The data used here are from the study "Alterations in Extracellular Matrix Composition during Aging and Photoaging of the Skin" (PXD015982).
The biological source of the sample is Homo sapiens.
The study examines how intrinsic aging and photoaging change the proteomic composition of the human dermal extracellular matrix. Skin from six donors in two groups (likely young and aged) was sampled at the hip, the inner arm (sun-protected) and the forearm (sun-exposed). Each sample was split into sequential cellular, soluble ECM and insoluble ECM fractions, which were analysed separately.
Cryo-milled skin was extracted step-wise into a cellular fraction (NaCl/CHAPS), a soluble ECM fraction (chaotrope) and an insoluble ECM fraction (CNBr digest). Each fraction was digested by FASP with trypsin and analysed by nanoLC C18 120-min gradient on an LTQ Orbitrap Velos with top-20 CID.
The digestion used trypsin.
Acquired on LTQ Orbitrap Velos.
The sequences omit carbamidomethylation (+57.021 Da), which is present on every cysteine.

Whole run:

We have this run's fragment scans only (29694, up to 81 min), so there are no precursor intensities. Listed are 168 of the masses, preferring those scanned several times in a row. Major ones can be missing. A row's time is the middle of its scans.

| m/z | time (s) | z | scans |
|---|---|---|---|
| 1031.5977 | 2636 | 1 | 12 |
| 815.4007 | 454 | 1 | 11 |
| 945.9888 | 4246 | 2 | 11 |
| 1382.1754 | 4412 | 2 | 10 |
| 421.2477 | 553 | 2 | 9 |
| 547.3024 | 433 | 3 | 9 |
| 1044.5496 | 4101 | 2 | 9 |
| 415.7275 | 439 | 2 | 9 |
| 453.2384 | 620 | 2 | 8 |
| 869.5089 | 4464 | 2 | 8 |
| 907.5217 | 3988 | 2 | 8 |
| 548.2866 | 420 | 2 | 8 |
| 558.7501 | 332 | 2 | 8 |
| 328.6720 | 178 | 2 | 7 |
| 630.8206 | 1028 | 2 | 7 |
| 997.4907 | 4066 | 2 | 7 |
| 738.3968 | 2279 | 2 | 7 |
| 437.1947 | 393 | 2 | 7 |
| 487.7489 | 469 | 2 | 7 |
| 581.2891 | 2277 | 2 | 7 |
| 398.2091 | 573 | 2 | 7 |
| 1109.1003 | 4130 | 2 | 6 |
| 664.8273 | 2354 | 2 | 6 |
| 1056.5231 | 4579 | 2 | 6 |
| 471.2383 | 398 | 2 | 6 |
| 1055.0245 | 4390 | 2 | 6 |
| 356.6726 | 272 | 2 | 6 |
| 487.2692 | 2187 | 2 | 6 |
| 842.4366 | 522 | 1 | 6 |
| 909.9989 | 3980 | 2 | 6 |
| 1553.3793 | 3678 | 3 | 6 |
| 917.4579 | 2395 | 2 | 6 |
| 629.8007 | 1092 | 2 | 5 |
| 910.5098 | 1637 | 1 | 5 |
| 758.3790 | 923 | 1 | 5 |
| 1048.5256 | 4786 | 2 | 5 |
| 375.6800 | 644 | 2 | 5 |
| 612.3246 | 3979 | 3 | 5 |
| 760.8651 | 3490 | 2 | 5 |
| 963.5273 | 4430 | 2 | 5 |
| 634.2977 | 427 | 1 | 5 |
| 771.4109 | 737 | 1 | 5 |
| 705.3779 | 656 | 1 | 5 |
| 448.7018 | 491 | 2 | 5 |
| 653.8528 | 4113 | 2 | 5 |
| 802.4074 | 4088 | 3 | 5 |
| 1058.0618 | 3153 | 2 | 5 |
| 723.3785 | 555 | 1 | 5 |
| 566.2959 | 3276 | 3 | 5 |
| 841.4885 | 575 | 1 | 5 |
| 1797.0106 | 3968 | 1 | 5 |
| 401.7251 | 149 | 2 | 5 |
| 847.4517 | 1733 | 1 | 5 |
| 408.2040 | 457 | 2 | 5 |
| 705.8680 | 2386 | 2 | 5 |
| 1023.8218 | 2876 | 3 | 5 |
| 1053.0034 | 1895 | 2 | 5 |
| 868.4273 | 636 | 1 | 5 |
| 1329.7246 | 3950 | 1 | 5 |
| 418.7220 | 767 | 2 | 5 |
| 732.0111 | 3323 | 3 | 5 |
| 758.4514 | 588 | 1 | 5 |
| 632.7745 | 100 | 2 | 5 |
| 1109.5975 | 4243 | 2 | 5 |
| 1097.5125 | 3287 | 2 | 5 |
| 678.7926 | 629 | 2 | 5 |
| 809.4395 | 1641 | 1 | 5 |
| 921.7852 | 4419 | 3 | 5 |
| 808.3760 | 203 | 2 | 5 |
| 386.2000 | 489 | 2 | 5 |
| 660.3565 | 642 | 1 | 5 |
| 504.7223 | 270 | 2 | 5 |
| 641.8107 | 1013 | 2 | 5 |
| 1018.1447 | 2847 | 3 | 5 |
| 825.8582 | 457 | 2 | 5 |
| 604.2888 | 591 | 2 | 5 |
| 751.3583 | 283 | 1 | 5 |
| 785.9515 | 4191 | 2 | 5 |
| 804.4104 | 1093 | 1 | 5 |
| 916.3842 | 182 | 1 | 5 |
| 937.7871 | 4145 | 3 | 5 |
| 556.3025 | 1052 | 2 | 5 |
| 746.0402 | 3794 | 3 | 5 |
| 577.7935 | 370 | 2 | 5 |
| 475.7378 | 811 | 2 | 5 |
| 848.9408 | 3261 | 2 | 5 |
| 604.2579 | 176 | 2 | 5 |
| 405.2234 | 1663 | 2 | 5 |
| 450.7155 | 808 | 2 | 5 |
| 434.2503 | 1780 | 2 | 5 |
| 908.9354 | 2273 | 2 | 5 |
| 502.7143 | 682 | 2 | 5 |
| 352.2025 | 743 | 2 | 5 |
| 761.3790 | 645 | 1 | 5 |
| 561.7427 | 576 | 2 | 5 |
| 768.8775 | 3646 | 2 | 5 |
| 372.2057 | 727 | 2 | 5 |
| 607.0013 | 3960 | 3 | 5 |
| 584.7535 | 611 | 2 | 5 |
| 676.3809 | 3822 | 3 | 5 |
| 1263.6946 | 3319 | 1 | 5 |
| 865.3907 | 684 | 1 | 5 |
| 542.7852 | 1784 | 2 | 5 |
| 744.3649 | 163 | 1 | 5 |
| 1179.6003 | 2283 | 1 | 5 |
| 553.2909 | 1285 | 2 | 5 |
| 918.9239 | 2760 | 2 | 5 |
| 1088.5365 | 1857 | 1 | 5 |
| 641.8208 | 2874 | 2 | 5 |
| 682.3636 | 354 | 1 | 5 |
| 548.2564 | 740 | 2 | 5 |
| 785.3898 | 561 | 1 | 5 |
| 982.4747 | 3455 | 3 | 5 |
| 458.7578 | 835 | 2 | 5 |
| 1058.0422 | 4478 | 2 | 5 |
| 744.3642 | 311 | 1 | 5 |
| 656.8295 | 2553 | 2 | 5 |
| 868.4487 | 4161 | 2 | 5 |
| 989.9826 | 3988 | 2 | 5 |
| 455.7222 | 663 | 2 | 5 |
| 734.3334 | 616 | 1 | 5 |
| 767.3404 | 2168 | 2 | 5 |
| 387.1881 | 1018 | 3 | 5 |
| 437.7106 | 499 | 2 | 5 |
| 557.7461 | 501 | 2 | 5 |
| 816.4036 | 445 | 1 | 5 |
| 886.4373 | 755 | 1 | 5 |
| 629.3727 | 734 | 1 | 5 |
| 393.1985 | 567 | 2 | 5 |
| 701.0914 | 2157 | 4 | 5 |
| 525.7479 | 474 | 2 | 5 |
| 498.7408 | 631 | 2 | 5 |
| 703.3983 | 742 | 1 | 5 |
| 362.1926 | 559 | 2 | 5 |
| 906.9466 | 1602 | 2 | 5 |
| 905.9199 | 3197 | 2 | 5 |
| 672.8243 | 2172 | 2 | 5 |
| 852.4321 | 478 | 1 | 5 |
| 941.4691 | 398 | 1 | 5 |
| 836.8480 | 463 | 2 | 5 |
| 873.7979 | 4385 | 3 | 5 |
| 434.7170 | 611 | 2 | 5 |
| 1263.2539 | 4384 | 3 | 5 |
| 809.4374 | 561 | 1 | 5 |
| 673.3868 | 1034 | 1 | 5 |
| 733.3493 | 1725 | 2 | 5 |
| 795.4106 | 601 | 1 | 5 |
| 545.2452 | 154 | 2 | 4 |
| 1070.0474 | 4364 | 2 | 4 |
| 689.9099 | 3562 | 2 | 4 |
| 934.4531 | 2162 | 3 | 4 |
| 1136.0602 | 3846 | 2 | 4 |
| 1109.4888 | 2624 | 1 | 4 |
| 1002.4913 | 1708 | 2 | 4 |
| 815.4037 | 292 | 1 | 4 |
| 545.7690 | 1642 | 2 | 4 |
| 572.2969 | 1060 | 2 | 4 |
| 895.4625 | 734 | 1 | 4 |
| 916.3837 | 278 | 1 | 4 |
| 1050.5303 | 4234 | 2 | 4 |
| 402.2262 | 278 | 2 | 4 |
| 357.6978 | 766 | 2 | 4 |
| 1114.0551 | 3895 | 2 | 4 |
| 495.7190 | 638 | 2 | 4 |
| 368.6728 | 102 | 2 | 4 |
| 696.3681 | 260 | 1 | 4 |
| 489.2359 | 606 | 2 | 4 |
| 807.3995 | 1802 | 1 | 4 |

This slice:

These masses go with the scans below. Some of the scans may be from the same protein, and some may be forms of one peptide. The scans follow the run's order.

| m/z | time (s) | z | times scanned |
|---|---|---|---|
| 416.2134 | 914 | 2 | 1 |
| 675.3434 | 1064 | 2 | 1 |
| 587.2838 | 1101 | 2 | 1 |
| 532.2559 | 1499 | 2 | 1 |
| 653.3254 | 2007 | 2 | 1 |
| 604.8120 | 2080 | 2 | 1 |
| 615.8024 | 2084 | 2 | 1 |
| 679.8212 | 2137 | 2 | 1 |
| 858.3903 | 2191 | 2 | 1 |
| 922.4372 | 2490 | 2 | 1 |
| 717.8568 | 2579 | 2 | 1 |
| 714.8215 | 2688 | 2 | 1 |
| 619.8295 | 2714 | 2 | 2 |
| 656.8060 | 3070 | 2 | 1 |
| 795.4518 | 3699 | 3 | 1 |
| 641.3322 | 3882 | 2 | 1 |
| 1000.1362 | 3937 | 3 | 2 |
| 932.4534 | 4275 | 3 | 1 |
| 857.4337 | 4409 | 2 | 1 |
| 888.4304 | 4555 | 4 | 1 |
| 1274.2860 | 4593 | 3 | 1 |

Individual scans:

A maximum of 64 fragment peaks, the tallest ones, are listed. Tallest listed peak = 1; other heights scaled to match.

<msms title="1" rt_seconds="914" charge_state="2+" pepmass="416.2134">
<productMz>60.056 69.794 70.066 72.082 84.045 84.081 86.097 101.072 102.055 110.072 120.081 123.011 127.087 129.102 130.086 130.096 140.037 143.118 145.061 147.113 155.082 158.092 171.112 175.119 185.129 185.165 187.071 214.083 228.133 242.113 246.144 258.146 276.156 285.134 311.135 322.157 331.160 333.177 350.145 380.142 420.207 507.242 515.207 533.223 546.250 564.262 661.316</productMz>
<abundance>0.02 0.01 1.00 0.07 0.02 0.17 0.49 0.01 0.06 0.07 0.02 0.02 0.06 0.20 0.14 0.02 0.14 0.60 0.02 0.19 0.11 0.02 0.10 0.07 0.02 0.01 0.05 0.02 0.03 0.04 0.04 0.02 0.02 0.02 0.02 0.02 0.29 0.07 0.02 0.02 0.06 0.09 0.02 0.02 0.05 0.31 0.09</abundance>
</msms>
Best match: GLPGSSGEK
Conf.: 99%
Other candidates: n/a
Fragment ions:
70.07  immonium P
143.12  a2
86.10  immonium L/I
564.26  y6
331.16  y7 2+
129.10  y1-H2O
147.11  y1
84.08  immonium K-NH3
130.09  y1-NH3
155.08  internal PG
171.11  b2
507.24  y5
661.32  y7
333.18  y3
127.09  internal PG-CO
420.21  y4
102.06  immonium E
187.07  internal GE
546.25  y6-H2O
242.11  internal PGS
258.15  y2-H2O
84.05  immonium E-H2O
276.16  y2
145.06  internal GS
322.16  y7-H2O 2+
515.21  internal PGSSGE

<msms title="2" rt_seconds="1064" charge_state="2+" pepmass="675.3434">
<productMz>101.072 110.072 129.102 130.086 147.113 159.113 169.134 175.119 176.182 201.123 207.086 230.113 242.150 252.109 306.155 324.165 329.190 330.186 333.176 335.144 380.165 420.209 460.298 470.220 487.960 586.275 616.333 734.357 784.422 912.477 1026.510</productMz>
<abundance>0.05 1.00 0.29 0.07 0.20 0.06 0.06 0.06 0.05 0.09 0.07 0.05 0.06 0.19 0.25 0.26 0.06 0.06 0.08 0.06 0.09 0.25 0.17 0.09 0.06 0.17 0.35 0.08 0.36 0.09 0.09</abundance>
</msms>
Best match: SVHNGAPAPVSGEK
Conf.: 99%
Other candidates: n/a
Fragment ions:
110.07  immonium H
784.42  y8
616.33  y6
129.10  y1-H2O
324.17  b3
306.16  b3-H2O
420.21  y4
147.11  y1
252.11  internal HN
380.17  internal HNGA
1026.51  y11
470.22  internal PVSGE
912.48  y10
734.36  b8
333.18  y3
130.09  y1-NH3
159.11  a2

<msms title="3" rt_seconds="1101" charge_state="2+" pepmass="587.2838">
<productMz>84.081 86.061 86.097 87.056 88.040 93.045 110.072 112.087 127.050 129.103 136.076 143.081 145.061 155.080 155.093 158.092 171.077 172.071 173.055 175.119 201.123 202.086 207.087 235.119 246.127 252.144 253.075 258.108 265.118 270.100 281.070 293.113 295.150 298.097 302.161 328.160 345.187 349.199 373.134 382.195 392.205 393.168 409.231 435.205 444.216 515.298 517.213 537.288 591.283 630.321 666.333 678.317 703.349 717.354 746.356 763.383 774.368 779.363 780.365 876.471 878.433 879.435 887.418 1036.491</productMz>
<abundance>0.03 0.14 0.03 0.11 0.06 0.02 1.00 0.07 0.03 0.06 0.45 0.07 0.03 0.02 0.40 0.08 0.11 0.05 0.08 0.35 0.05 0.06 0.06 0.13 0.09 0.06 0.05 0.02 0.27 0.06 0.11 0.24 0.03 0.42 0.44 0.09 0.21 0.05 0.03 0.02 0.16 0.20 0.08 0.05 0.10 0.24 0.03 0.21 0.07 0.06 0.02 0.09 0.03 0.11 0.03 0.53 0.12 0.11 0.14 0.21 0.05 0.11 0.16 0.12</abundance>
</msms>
Best match: HCLPEGAPHR
Conf.: 99%
Other candidates: n/a
Fragment ions:
110.07  immonium H
763.38  y7
298.10  b2
175.12  y1
876.47  y8
537.29  y5
393.17  b3-H2O
392.21  y3-NH3
235.12  internal PH
1036.49  y9
158.09  y1-NH3
409.23  y3
112.09  immonium R-NH3
270.10  a2
295.15  y2-NH3
746.36  y7-NH3
86.10  immonium L/I
666.33  y6
382.20  y7 2+
258.11  internal EGA
Looks chimeric with: YEVTSGGGGTSR/2 at m/z 585.77, with b2 293.11, y7 591.28, y8 678.32, y9 779.36, y10 878.43

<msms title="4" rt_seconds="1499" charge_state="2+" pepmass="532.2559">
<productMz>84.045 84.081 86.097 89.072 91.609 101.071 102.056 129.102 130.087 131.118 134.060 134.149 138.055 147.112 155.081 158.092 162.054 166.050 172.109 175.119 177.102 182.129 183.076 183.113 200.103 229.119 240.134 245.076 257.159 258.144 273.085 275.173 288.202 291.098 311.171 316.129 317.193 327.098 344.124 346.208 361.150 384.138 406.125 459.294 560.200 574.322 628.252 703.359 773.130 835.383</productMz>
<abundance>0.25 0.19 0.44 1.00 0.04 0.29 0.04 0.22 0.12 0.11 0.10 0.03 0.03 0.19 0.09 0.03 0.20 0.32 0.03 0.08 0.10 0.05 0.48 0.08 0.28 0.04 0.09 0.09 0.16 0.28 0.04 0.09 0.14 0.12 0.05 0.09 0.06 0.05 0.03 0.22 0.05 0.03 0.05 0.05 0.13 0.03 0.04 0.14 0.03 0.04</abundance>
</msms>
Best match: no reliable match

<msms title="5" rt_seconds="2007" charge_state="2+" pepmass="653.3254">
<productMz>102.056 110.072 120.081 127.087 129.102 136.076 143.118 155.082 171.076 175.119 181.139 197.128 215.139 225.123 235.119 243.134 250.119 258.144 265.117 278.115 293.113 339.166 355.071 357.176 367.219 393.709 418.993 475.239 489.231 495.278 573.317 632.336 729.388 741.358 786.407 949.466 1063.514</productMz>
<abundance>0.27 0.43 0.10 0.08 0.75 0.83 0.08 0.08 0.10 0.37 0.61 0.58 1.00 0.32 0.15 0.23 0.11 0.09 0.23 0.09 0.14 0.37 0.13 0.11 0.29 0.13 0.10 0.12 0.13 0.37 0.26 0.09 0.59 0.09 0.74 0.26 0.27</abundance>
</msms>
Best match: ELNYGPHQWR[+6.0201]
Conf.: 99%
Other candidates: n/a
Fragment ions:
215.14  a2
136.08  immonium Y
786.41  y6
181.14  y1
729.39  y5
110.07  immonium H
339.17  b3-H2O
495.28  y3
225.12  b2-H2O
367.22  y2
102.06  a1
1063.51  y8
949.47  y7
243.13  b2
235.12  internal PH
393.71  y6 2+
475.24  y7 2+
250.12  internal NY-CO
357.18  b3
278.12  internal NY
632.34  y4
127.09  internal GP-CO
155.08  internal GP

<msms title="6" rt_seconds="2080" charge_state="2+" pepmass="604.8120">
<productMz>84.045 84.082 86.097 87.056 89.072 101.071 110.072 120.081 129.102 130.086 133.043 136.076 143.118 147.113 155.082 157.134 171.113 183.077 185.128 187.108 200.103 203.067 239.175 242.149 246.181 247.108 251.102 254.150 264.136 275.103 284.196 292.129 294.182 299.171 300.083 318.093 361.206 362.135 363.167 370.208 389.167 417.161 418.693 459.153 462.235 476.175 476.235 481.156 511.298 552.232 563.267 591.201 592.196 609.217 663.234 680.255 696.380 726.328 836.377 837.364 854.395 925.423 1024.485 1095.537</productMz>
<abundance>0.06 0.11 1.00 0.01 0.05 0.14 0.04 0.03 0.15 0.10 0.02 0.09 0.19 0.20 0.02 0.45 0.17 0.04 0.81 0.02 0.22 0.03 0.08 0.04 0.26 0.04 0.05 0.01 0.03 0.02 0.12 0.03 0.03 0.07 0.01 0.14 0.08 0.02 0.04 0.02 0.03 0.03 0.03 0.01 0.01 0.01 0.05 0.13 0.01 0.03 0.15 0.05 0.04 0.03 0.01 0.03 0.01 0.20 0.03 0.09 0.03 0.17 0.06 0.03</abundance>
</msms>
Best match: IAVAQYSDDVK
Conf.: 99%
Other candidates: n/a
Fragment ions:
86.10  immonium L/I
185.13  b2
157.13  a2
246.18  y2
200.10  internal AQ
147.11  y1
726.33  y6
143.12  internal AV-CO
171.11  internal AV
925.42  y8
563.27  y5
129.10  y1-H2O
318.09  internal SDD
101.07  immonium Q
481.16  internal YSDD
284.20  b3
84.08  immonium K-NH3
130.09  y1-NH3
837.36  y7-NH3
136.08  immonium Y
361.21  y3
299.17  internal VAQ
84.05  immonium Q-NH3
1024.49  y9
476.24  y4
251.10  internal YS
242.15  internal AVA
363.17  internal AQY
417.16  internal SDDV
836.38  y7-H2O
1095.54  y10
418.69  y7-H2O 2+
854.40  y7
203.07  internal SD
264.14  internal QY-CO
292.13  internal QY
370.21  internal AVAQ
462.24  internal VAQY
300.08  internal SDD-H2O

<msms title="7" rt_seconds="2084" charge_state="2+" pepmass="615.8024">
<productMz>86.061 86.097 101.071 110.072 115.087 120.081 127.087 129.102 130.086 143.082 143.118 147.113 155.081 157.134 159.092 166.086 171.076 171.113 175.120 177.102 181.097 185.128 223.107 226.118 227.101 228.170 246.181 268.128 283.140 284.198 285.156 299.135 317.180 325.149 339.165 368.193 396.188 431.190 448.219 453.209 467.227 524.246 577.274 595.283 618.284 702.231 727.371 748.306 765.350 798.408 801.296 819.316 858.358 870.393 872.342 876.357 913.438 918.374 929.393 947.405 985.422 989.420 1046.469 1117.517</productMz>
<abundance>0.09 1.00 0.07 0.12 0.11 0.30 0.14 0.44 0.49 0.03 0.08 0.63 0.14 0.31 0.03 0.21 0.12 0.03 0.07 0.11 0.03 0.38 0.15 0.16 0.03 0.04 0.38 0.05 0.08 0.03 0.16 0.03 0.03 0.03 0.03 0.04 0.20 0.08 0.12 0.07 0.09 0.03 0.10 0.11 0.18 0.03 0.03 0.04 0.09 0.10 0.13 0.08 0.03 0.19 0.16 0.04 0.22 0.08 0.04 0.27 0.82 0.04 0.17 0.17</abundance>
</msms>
Relative to scan 6, this peptide measures about 21.98 Da heavier. Shared peaks include that scan's b2, b3, y1 and y2. Shifted by that mass: that scan's y6 to 748.31, y7 to 876.36, y8 to 947.41, y9 to 1046.47, y10 to 1117.52.
Best match: IAVAQYSDDVK and a sodium ion in place of a proton (+21.982 Da), position not fixed by the fragments
Conf.: 90%
Other candidates: n/a
Fragment ions:
86.10  immonium L/I
985.42  b9
147.11  y1
130.09  y1-NH3
129.10  y1-H2O
185.13  b2
246.18  y2
157.13  a2
947.41  y8
870.39  b8
1046.47  y9
1117.52  y10
143.12  internal AV-CO
101.07  immonium Q
228.17  y2-H2O
929.39  y8-H2O
748.31  y6
876.36  y7
284.20  b3
171.11  internal AV
858.36  y7-H2O

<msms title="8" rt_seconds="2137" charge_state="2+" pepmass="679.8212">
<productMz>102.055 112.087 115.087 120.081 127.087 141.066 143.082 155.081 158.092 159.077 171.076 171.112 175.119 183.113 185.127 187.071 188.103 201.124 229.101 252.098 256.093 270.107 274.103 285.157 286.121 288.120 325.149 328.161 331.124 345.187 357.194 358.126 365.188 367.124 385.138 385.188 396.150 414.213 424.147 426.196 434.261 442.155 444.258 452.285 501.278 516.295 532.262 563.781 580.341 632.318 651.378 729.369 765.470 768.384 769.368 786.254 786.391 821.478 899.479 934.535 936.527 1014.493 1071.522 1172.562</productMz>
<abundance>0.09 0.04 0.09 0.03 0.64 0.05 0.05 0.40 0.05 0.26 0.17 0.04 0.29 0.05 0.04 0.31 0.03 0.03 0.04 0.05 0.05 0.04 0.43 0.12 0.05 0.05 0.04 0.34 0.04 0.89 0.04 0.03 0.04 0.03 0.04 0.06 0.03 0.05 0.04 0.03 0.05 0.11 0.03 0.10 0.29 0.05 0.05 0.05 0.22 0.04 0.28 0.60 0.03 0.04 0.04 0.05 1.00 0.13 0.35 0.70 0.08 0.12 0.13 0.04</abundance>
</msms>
Best match: GETGDLGPMGVP[+15.9949]GR
Conf.: 99%
Other candidates: n/a
Fragment ions:
786.39  y8
345.19  y3
127.09  internal GP-CO
729.37  y7
274.10  internal TGD
155.08  internal GP
899.48  y9
328.16  y3-NH3
187.07  b2
501.28  y5
175.12  y1
159.08  a2
171.08  internal P[+15.9949]G
1071.52  y11
1014.49  y10
442.16  b5-H2O
102.06  immonium E
385.19  y8-NH3 2+
143.08  internal P[+15.9949]G-CO
158.09  y1-NH3
288.12  b3
256.09  internal TGD-H2O
286.12  internal GPM
270.11  b3-H2O
112.09  immonium R-NH3
769.37  y8-NH3
365.19  y7 2+
1172.56  y12
632.32  y6
229.10  internal PM
171.11  internal LG
444.26  y4

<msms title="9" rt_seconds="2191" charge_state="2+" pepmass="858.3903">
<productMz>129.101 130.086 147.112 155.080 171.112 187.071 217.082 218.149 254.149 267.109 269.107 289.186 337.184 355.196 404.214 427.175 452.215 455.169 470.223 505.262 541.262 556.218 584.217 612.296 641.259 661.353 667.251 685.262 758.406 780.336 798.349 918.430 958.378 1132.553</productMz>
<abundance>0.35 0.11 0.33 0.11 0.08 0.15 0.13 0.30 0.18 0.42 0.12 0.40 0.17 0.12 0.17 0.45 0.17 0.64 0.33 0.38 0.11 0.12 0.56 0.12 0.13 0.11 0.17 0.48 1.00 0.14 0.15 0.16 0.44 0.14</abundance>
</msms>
Best match: DAMHETLCPGVTDAAK
Conf.: 99%
Other candidates: n/a
Fragment ions:
758.41  y8
455.17  b4
584.22  b5
685.26  b6
427.18  a4
958.38  b8
267.11  internal HE
289.19  y3
505.26  y5
129.10  y1-H2O
147.11  y1
470.22  internal PGVTD
218.15  y2
254.15  internal PGV
404.21  y4
667.25  b6-H2O
918.43  y9
798.35  b7
187.07  b2
780.34  b7-H2O
1132.55  y11
217.08  internal TD
556.22  a5
269.11  internal MH
355.20  internal PGVT
130.09  y1-NH3
155.08  internal PG
541.26  internal PGVTDA
661.35  y7

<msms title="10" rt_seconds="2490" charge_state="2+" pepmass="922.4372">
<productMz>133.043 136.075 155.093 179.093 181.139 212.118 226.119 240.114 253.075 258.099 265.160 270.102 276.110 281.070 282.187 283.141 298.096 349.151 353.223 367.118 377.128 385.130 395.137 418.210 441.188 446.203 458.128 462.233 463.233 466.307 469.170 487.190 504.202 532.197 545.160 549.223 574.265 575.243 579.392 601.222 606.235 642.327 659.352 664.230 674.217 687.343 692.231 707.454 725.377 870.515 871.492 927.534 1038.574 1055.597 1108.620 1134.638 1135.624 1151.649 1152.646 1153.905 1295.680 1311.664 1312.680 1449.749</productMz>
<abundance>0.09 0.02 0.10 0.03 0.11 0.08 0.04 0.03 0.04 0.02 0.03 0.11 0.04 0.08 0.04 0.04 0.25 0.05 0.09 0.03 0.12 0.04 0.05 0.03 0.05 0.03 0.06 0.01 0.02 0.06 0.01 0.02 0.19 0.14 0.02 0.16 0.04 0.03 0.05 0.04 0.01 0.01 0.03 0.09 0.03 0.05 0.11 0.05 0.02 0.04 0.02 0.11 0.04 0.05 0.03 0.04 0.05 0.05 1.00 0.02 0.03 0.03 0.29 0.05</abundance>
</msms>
Best match: FSCHCPQGYQLLATR[+6.0201]
Conf.: 99%
Other candidates: n/a
Fragment ions:
1152.65  y10
1312.68  y11
298.10  internal CH
504.20  a4
532.20  b4
377.13  b3-H2O
270.10  internal CH-CO
692.23  b5
181.14  y1
927.53  y8
664.23  a5
353.22  y3
133.04  immonium C(cam)
458.13  internal CHC
466.31  y4
579.39  y5
1449.75  y12
349.15  internal QGY
687.34  internal PQGYQL
395.14  b3
1135.62  y10-NH3
1055.60  y9
707.45  y6
226.12  internal PQ
870.52  y7
1038.57  y9-NH3
574.27  internal PQGYQ
283.14  internal PQG
282.19  y2
1134.64  y10-H2O
385.13  internal SCH
265.16  y2-NH3
674.22  b5-H2O
367.12  internal SCH-H2O
446.20  internal PQGY
725.38  y12 2+
545.16  internal SCHC
136.08  immonium Y
462.23  internal GYQL

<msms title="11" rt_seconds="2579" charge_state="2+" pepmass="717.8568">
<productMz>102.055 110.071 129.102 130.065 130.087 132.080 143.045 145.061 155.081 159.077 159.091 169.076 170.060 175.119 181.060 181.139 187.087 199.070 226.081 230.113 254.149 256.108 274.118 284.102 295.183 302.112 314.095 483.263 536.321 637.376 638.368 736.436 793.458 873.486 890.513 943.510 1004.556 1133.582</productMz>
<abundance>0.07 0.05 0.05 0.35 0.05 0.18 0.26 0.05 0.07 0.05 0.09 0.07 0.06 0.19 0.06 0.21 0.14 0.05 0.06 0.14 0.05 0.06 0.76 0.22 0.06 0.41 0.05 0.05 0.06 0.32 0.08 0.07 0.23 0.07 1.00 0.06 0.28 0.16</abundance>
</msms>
Best match: DWENPGVTQLNR[+6.0201]
Conf.: 99%
Other candidates: n/a
Fragment ions:
890.51  y8
274.12  a2
302.11  b2
637.38  y5
1004.56  y9
793.46  y7
284.10  b2-H2O
181.14  y1
1133.58  y10
230.11  internal TQ
159.09  immonium W
155.08  internal PG
736.44  y6
102.06  immonium E
873.49  y8-NH3
295.18  y2
536.32  y4
254.15  internal PGV

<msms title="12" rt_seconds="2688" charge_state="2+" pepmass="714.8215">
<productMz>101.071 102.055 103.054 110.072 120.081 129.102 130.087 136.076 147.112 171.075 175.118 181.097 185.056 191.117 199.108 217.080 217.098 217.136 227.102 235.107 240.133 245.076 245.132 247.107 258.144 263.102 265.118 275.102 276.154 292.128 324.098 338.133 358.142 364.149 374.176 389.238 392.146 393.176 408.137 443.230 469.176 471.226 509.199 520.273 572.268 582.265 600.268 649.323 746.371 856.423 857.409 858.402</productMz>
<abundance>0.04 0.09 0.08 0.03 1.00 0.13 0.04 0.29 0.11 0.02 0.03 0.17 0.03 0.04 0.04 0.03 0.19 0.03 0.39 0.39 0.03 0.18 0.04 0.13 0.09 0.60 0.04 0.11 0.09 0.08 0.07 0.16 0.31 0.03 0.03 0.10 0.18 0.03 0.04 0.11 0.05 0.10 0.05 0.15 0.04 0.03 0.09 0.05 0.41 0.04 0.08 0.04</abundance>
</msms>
Best match: FDEYQPEMLEK
Conf.: 99%
Other candidates: n/a
Fragment ions:
120.08  immonium F
263.10  b2
746.37  y6
227.10  internal PE
235.11  a2
358.14  internal PEM
136.08  immonium Y
245.08  internal DE
392.15  b3
520.27  y4
129.10  y1-H2O
147.11  y1
471.23  internal PEML
389.24  y3
600.27  internal PEMLE
258.14  y2-H2O
276.15  y2
102.06  immonium E
857.41  y7-NH3
292.13  internal YQ
649.32  y5
101.07  immonium Q
130.09  y1-NH3
199.11  internal PE-CO
856.42  y7-H2O
245.13  internal ML
408.14  internal DEY
364.15  a3
374.18  internal EML
217.08  internal DE-CO
217.14  internal ML-CO

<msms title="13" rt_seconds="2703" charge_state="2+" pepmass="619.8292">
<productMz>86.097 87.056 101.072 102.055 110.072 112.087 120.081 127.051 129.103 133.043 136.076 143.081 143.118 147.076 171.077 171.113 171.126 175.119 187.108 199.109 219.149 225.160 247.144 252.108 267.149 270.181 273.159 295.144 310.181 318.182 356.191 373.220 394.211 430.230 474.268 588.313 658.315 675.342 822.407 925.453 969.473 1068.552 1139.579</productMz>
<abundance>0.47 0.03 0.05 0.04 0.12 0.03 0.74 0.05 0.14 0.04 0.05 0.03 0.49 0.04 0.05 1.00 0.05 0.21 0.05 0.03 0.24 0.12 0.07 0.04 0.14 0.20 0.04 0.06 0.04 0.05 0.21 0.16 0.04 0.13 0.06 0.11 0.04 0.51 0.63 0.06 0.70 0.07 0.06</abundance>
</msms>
Best match: VAVFFSNTPTR
Conf.: 99%
Other candidates: n/a
Fragment ions:
171.11  b2
120.08  immonium F
969.47  y8
822.41  y7
675.34  y6
143.12  a2
219.15  internal VF-CO
356.19  y3-NH3
175.12  y1
270.18  b3
373.22  y3
267.15  internal FF-CO
588.31  y5
247.14  internal VF
1068.55  y9
295.14  internal FF
1139.58  y10
474.27  y4
318.18  internal AVF
658.32  y6-NH3
394.21  internal VFF
112.09  immonium R-NH3
199.11  internal TP
87.06  immonium N

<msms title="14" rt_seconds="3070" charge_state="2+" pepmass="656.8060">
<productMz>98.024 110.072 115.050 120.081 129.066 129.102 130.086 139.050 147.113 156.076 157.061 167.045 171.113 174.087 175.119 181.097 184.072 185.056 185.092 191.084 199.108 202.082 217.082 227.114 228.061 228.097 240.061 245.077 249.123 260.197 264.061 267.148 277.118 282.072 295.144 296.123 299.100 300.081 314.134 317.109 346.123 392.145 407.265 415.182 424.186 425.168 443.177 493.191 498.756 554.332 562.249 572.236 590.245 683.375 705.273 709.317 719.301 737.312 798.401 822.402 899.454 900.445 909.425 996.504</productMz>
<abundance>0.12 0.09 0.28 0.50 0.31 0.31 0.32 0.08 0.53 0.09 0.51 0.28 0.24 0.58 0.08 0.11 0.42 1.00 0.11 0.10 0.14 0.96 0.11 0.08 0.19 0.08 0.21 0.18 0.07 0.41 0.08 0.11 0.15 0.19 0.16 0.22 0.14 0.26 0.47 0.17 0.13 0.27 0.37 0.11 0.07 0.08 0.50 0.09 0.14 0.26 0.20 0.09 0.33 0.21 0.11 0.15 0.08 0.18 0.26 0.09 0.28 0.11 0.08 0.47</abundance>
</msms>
Best match: NSDPTDEFFLK
Conf.: 99%
Other candidates: n/a
Fragment ions:
185.06  b2-NH3
202.08  b2
174.09  a2
147.11  y1
120.08  immonium F
443.18  internal PTDE
314.13  internal DPT
996.50  y8
184.07  b2-H2O
260.20  y2
407.27  y3
590.25  internal PTDEF
130.09  y1-NH3
129.10  y1-H2O
899.45  y7
392.15  internal DEF
300.08  b3-NH3
554.33  y4
798.40  y6
171.11  internal PT-CO
296.12  internal DPT-H2O
683.38  y5
245.08  internal DE
737.31  internal PTDEFF
317.11  b3
295.14  internal FF
277.12  internal EF
299.10  b3-H2O
199.11  internal PT
498.76  y8 2+
346.12  internal TDE
267.15  internal FF-CO
181.10  internal PT-H2O
217.08  internal TD
493.19  internal TDEF
424.19  internal EFF
249.12  internal EF-CO

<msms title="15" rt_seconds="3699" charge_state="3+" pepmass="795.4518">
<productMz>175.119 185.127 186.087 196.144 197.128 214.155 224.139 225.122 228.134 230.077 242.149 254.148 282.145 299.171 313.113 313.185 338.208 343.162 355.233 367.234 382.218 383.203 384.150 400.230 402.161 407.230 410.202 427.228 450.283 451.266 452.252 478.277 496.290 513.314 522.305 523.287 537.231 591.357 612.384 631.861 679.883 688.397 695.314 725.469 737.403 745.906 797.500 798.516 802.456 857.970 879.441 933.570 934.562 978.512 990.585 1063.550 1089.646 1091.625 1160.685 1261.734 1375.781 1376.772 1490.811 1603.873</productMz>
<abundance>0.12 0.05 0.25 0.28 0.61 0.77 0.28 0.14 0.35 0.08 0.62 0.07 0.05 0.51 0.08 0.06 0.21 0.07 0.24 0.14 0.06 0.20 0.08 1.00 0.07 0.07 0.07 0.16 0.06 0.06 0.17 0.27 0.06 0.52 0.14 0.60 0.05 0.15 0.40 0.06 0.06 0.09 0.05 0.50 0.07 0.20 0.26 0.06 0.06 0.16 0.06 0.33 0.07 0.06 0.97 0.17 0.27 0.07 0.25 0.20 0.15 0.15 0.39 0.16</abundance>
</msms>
Best match: QLINALQIN[+0.9840]NTAVGHALVLPAGR
Conf.: 85%
Other candidates: QLINALQINN[+0.9840]TAVGHALVLPAGR (5%)
Fragment ions for the leading candidate:
400.23  y4
990.59  y10
214.16  a2
242.15  b2
523.29  b5-NH3
513.31  y5
299.17  internal INA
725.47  y7
612.38  y6
1490.81  y15
228.13  internal IN
933.57  y9
224.14  b2-H2O
1089.65  y11
186.09  internal NA
1160.69  y12
355.23  b3
338.21  b3-NH3
1261.73  y13
383.20  y4-NH3
745.91  y15 2+
452.25  b4-NH3
1603.87  y16
427.23  internal NALQ
857.97  y17-NH3 2+
1376.77  y14 iso1
1375.78  y14
225.12  b2-NH3
522.31  b5-H2O
175.12  y1
688.40  y14 2+
230.08  internal N[+0.9840]N
343.16  internal IN[+0.9840]N
402.16  internal N[+0.9840]NTA
737.40  y15-NH3 2+
451.27  b4-H2O
313.19  internal ALQ
496.29  y5-NH3
679.88  y14-NH3 2+
382.22  y4-H2O
802.46  y16 2+
185.13  internal AL

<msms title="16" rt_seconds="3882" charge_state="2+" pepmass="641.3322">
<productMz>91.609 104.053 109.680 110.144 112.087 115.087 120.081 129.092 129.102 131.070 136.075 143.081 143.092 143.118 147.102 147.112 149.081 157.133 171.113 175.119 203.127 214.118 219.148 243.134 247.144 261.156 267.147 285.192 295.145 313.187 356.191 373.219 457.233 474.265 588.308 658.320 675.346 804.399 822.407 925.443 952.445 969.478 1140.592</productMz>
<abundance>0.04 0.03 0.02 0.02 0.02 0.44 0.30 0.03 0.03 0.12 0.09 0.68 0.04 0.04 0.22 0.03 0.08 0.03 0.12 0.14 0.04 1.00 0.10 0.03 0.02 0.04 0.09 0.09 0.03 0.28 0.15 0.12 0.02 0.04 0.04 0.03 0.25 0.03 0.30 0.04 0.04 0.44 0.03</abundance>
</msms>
Against scan 13, the neutral mass is about 43.01 Da heavier. Recurring here: that scan's y1, y3, y4, y5, y6, y7 and y8. Shifted by that mass: that scan's b2 to 214.12, b3 to 313.19.
Best match: [+43.0058]-VAVFFSNTPTR
Conf.: 90%
Other candidates: n/a
Fragment ions:
214.12  b2
143.08  b1
115.09  a1
969.48  y8
822.41  y7
120.08  immonium F
313.19  b3
675.35  y6
356.19  y3-NH3
175.12  y1
171.11  internal AV
373.22  y3
219.15  internal VF-CO
285.19  a3
267.15  internal FF-CO
143.12  internal AV-CO
474.27  y4
588.31  y5
952.45  y8-NH3
295.15  internal FF
804.40  y7-H2O
658.32  y6-NH3
247.14  internal VF
112.09  immonium R-NH3

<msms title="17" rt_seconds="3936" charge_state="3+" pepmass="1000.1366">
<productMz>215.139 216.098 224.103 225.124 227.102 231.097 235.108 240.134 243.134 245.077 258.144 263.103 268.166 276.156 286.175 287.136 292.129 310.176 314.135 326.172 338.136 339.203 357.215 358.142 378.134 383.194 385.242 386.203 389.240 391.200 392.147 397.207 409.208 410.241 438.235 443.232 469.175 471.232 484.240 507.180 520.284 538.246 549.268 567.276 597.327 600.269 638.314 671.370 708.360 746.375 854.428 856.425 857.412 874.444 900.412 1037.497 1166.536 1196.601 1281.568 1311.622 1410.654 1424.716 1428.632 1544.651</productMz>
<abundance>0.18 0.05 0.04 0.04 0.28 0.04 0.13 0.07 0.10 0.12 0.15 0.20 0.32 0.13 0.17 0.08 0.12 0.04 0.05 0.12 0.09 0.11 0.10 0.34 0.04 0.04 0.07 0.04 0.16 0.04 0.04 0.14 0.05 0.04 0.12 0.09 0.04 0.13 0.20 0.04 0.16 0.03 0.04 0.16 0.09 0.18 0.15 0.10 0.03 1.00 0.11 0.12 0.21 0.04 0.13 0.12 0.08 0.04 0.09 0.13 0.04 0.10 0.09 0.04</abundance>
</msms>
Compared with scan 12, this peptide measures about 1569.76 Da heavier. The peaks in common include that scan's y2, y3, y4 and y6.
Best match: VSVVANTPSGPVEAFDFDEYQPEMLEK
Conf.: 90%
Other candidates: n/a
Fragment ions:
746.38  y6
358.14  internal PEM
268.17  b3-H2O
857.41  y7-NH3
600.27  internal PEMLE
286.18  b3
567.28  internal PSGPVE
389.24  y3
520.28  y4
258.14  y2-H2O
276.16  y2
1037.50  y8
856.43  y7-H2O
326.17  internal PVE
438.24  internal PSGPV
357.22  internal SVVA
671.37  b7
1281.57  y10
1428.63  y11
1166.54  y9
287.14  internal ANT
385.24  b4
386.20  internal VANT
392.15  internal FDE
383.19  internal GPVE
874.44  y7
Looks chimeric with: ELTTEIDNNIEQISSYK/2 at m/z 998.99, with b2 243.13, y2 310.18, y3 397.21, y4 484.24, y5 597.33, y7 854.43

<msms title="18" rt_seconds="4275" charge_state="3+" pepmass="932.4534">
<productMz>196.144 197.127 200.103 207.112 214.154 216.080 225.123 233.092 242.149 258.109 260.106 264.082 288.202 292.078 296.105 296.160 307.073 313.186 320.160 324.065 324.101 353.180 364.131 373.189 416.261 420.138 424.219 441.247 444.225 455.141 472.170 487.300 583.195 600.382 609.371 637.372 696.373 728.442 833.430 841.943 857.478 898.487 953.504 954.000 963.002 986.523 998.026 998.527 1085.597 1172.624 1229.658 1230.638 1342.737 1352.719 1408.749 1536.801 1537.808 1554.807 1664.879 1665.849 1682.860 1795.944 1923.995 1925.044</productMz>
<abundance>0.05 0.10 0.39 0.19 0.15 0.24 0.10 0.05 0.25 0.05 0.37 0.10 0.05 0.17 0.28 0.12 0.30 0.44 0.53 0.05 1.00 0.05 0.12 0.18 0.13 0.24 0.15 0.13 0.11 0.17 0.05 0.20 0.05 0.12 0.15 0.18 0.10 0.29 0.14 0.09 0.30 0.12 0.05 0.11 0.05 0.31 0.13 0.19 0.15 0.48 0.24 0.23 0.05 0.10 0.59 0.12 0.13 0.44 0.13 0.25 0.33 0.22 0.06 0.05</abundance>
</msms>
Best match: PGTSVVSSASM[+15.9949]SVLHSSSLRDYTPASR
Conf.: 30%
Other candidates: other (70%)
Fragment ions:
207.11  y4-NH3 2+
424.22  b5-H2O

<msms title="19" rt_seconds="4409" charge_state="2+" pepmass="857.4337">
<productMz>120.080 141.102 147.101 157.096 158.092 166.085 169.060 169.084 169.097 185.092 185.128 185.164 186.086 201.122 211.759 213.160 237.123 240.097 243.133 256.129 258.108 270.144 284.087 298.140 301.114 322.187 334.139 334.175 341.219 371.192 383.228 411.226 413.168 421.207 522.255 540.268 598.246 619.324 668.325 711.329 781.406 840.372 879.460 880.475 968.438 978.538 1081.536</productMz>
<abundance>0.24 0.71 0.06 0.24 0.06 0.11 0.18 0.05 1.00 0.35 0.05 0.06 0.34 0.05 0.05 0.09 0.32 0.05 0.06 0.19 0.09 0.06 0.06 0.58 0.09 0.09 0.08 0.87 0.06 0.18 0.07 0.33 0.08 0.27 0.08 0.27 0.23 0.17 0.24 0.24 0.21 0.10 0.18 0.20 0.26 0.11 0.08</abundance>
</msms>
Best match: NADPAELEQIVLSPAF
Conf.: 99%
Other candidates: n/a
Fragment ions:
334.18  y3
298.14  internal PAE
186.09  b2
411.23  internal PAEL
237.12  y2
540.27  internal PAELE
421.21  y4
968.44  b9
120.08  immonium F
668.33  internal PAELEQ
711.33  b7
598.25  b6
256.13  internal SPA
371.19  internal LEQ
169.06  b2-NH3
166.09  y1
840.37  b8
301.11  b3
413.17  internal DPAE
341.22  internal QIV
158.09  a2
284.09  b3-NH3

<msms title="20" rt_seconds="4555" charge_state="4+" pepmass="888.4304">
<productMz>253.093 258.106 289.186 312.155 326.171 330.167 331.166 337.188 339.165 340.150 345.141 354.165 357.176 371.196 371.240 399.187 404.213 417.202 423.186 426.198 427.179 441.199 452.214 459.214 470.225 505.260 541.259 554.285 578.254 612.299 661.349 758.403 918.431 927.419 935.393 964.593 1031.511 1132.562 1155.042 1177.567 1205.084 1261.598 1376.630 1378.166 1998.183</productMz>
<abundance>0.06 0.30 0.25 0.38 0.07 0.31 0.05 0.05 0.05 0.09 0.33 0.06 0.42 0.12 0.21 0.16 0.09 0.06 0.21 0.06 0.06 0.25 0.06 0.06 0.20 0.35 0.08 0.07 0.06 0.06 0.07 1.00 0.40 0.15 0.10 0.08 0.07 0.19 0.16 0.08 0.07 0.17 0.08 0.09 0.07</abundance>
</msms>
Relative to scan 9, this peptide measures about 1834.93 Da heavier. The peaks in common include that scan's y3, y4, y5, y7, y8, y9 and y11.
Best match: VQELSELSEQVLETLHDAMHETLCPGVTDAAK
Conf.: 90%
Other candidates: n/a
Fragment ions:
758.40  y8
357.18  b3
918.43  y9
312.16  internal ELS-H2O
505.26  y5
345.14  internal SEQ
330.17  internal ELS
258.11  internal QE
289.19  y3
470.23  internal PGVTD
1132.56  y11
1261.60  y12
1155.04  y21 2+
404.21  y4
340.15  b3-NH3
541.26  internal PGVTDA
1031.51  y10
661.35  y7
253.09  internal HD
339.17  b3-H2O

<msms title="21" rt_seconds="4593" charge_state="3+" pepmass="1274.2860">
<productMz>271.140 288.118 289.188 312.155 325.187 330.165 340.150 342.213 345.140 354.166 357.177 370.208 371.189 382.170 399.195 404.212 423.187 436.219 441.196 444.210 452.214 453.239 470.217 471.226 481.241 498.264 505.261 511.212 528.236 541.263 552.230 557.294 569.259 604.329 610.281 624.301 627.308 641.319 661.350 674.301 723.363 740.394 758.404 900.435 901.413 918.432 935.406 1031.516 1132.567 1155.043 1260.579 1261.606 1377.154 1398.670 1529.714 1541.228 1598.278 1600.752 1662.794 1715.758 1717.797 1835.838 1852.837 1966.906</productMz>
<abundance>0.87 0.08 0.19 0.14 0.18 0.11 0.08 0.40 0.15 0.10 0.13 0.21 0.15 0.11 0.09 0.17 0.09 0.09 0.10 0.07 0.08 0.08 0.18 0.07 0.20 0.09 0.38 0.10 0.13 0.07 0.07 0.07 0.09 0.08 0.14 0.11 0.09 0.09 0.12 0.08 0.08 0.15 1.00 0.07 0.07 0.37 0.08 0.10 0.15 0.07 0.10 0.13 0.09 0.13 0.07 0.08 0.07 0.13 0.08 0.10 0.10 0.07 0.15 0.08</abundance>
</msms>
Relative to scan 20, this peptide measures about 270.14 Da heavier. The peaks in common include scan 20's y5, y7, y8, y9, y10, y11, y12 and y21 2+. Shifted by that mass: that scan's b3 to 627.31 (b6 here).
Best match: VGNVQELSELSEQVLETLHDAMHETLCPGVTDAAK
Conf.: 99%
Other candidates: n/a
Fragment ions:
758.40  y8
271.14  b3
342.21  a4
505.26  y5
918.43  y9
370.21  b4
481.24  b5-NH3
289.19  y3
404.21  y4
1852.84  y17
345.14  internal SEQ
1132.57  y11
740.39  b7
371.19  y8-NH3 2+
610.28  b6-NH3
312.16  internal ELS-H2O
1600.75  y15
1261.61  y12
357.18  internal VQE
1398.67  y13
661.35  y7
330.17  internal ELS
1715.76  y16
1031.52  y10
1717.80  y31-NH3 2+
399.20  internal GNVQ
498.26  b5
627.31  b6
723.36  b7-NH3
604.33  y6
1541.23  y28 2+
288.12  internal TDA
1155.04  y21 2+
444.21  internal SEQV
1529.71  y14
541.26  internal PGVTDA
901.41  y9-NH3

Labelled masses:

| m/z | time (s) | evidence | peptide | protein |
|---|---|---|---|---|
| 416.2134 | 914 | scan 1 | GLPGSSGEK | COL6A3 |
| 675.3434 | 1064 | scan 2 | SVHNGAPAPVSGEK | COL6A3 |
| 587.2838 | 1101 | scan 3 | HCLPEGAPHR | NID2 |
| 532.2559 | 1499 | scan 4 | unassigned | - |
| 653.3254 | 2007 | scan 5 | ELNYGPHQWR[+6.0201] | lacZ |
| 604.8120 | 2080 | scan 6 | IAVAQYSDDVK | COL6A3 |
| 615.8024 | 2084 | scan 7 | IAVAQYSDDVK + a sodium ion in place of a proton (+21.982 Da) (site open) | COL6A3 |
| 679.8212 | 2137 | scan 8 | GETGDLGPMGVP[+15.9949]GR | COL6A3 |
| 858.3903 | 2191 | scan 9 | DAMHETLCPGVTDAAK | COL6A3 |
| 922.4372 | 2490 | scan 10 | FSCHCPQGYQLLATR[+6.0201] | EFEMP2 |
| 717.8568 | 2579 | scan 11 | DWENPGVTQLNR[+6.0201] | lacZ |
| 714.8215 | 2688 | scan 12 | FDEYQPEMLEK | COL6A3 |
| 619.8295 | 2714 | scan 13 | VAVFFSNTPTR | COL6A3 |
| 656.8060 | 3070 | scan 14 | NSDPTDEFFLK | COL6A3 |
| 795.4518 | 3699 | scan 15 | QLINALQIN[+0.9840]NTAVGHALVLPAGR | COL6A3 |
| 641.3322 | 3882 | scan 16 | [+43.0058]-VAVFFSNTPTR | COL6A3 |
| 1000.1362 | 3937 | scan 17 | VSVVANTPSGPVEAFDFDEYQPEMLEK | COL6A3 |
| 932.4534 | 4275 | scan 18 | PGTSVVSSASM[+15.9949]SVLHSSSLRDYTPASR (only a guess) | - |
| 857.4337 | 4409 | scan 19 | NADPAELEQIVLSPAF | COL6A3 |
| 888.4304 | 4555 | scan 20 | VQELSELSEQVLETLHDAMHETLCPGVTDAAK | COL6A3 |
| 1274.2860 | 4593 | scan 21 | VGNVQELSELSEQVLETLHDAMHETLCPGVTDAAK | COL6A3 |

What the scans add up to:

- Scans 1, 2, 6, 7, 8, 9, 12, 13, 14, 15, 16, 17, 19, 20 and 21: 13 peptides of Collagen alpha-3(VI) chain (COL6A3, P12111). These scans cover residues 875-885, 977-992, 1015-1028, 1684-1694, 1799-1833, 1887-1913, 2122-2130, 2171-2184, 2511-2521 and 2550-2572 of its 3177 residues.
- Scans 5 and 11: 2 peptides of Beta-galactosidase (lacZ, P00722, Escherichia coli). These scans cover residues 16-27 and 944-953 of its 1024 residues.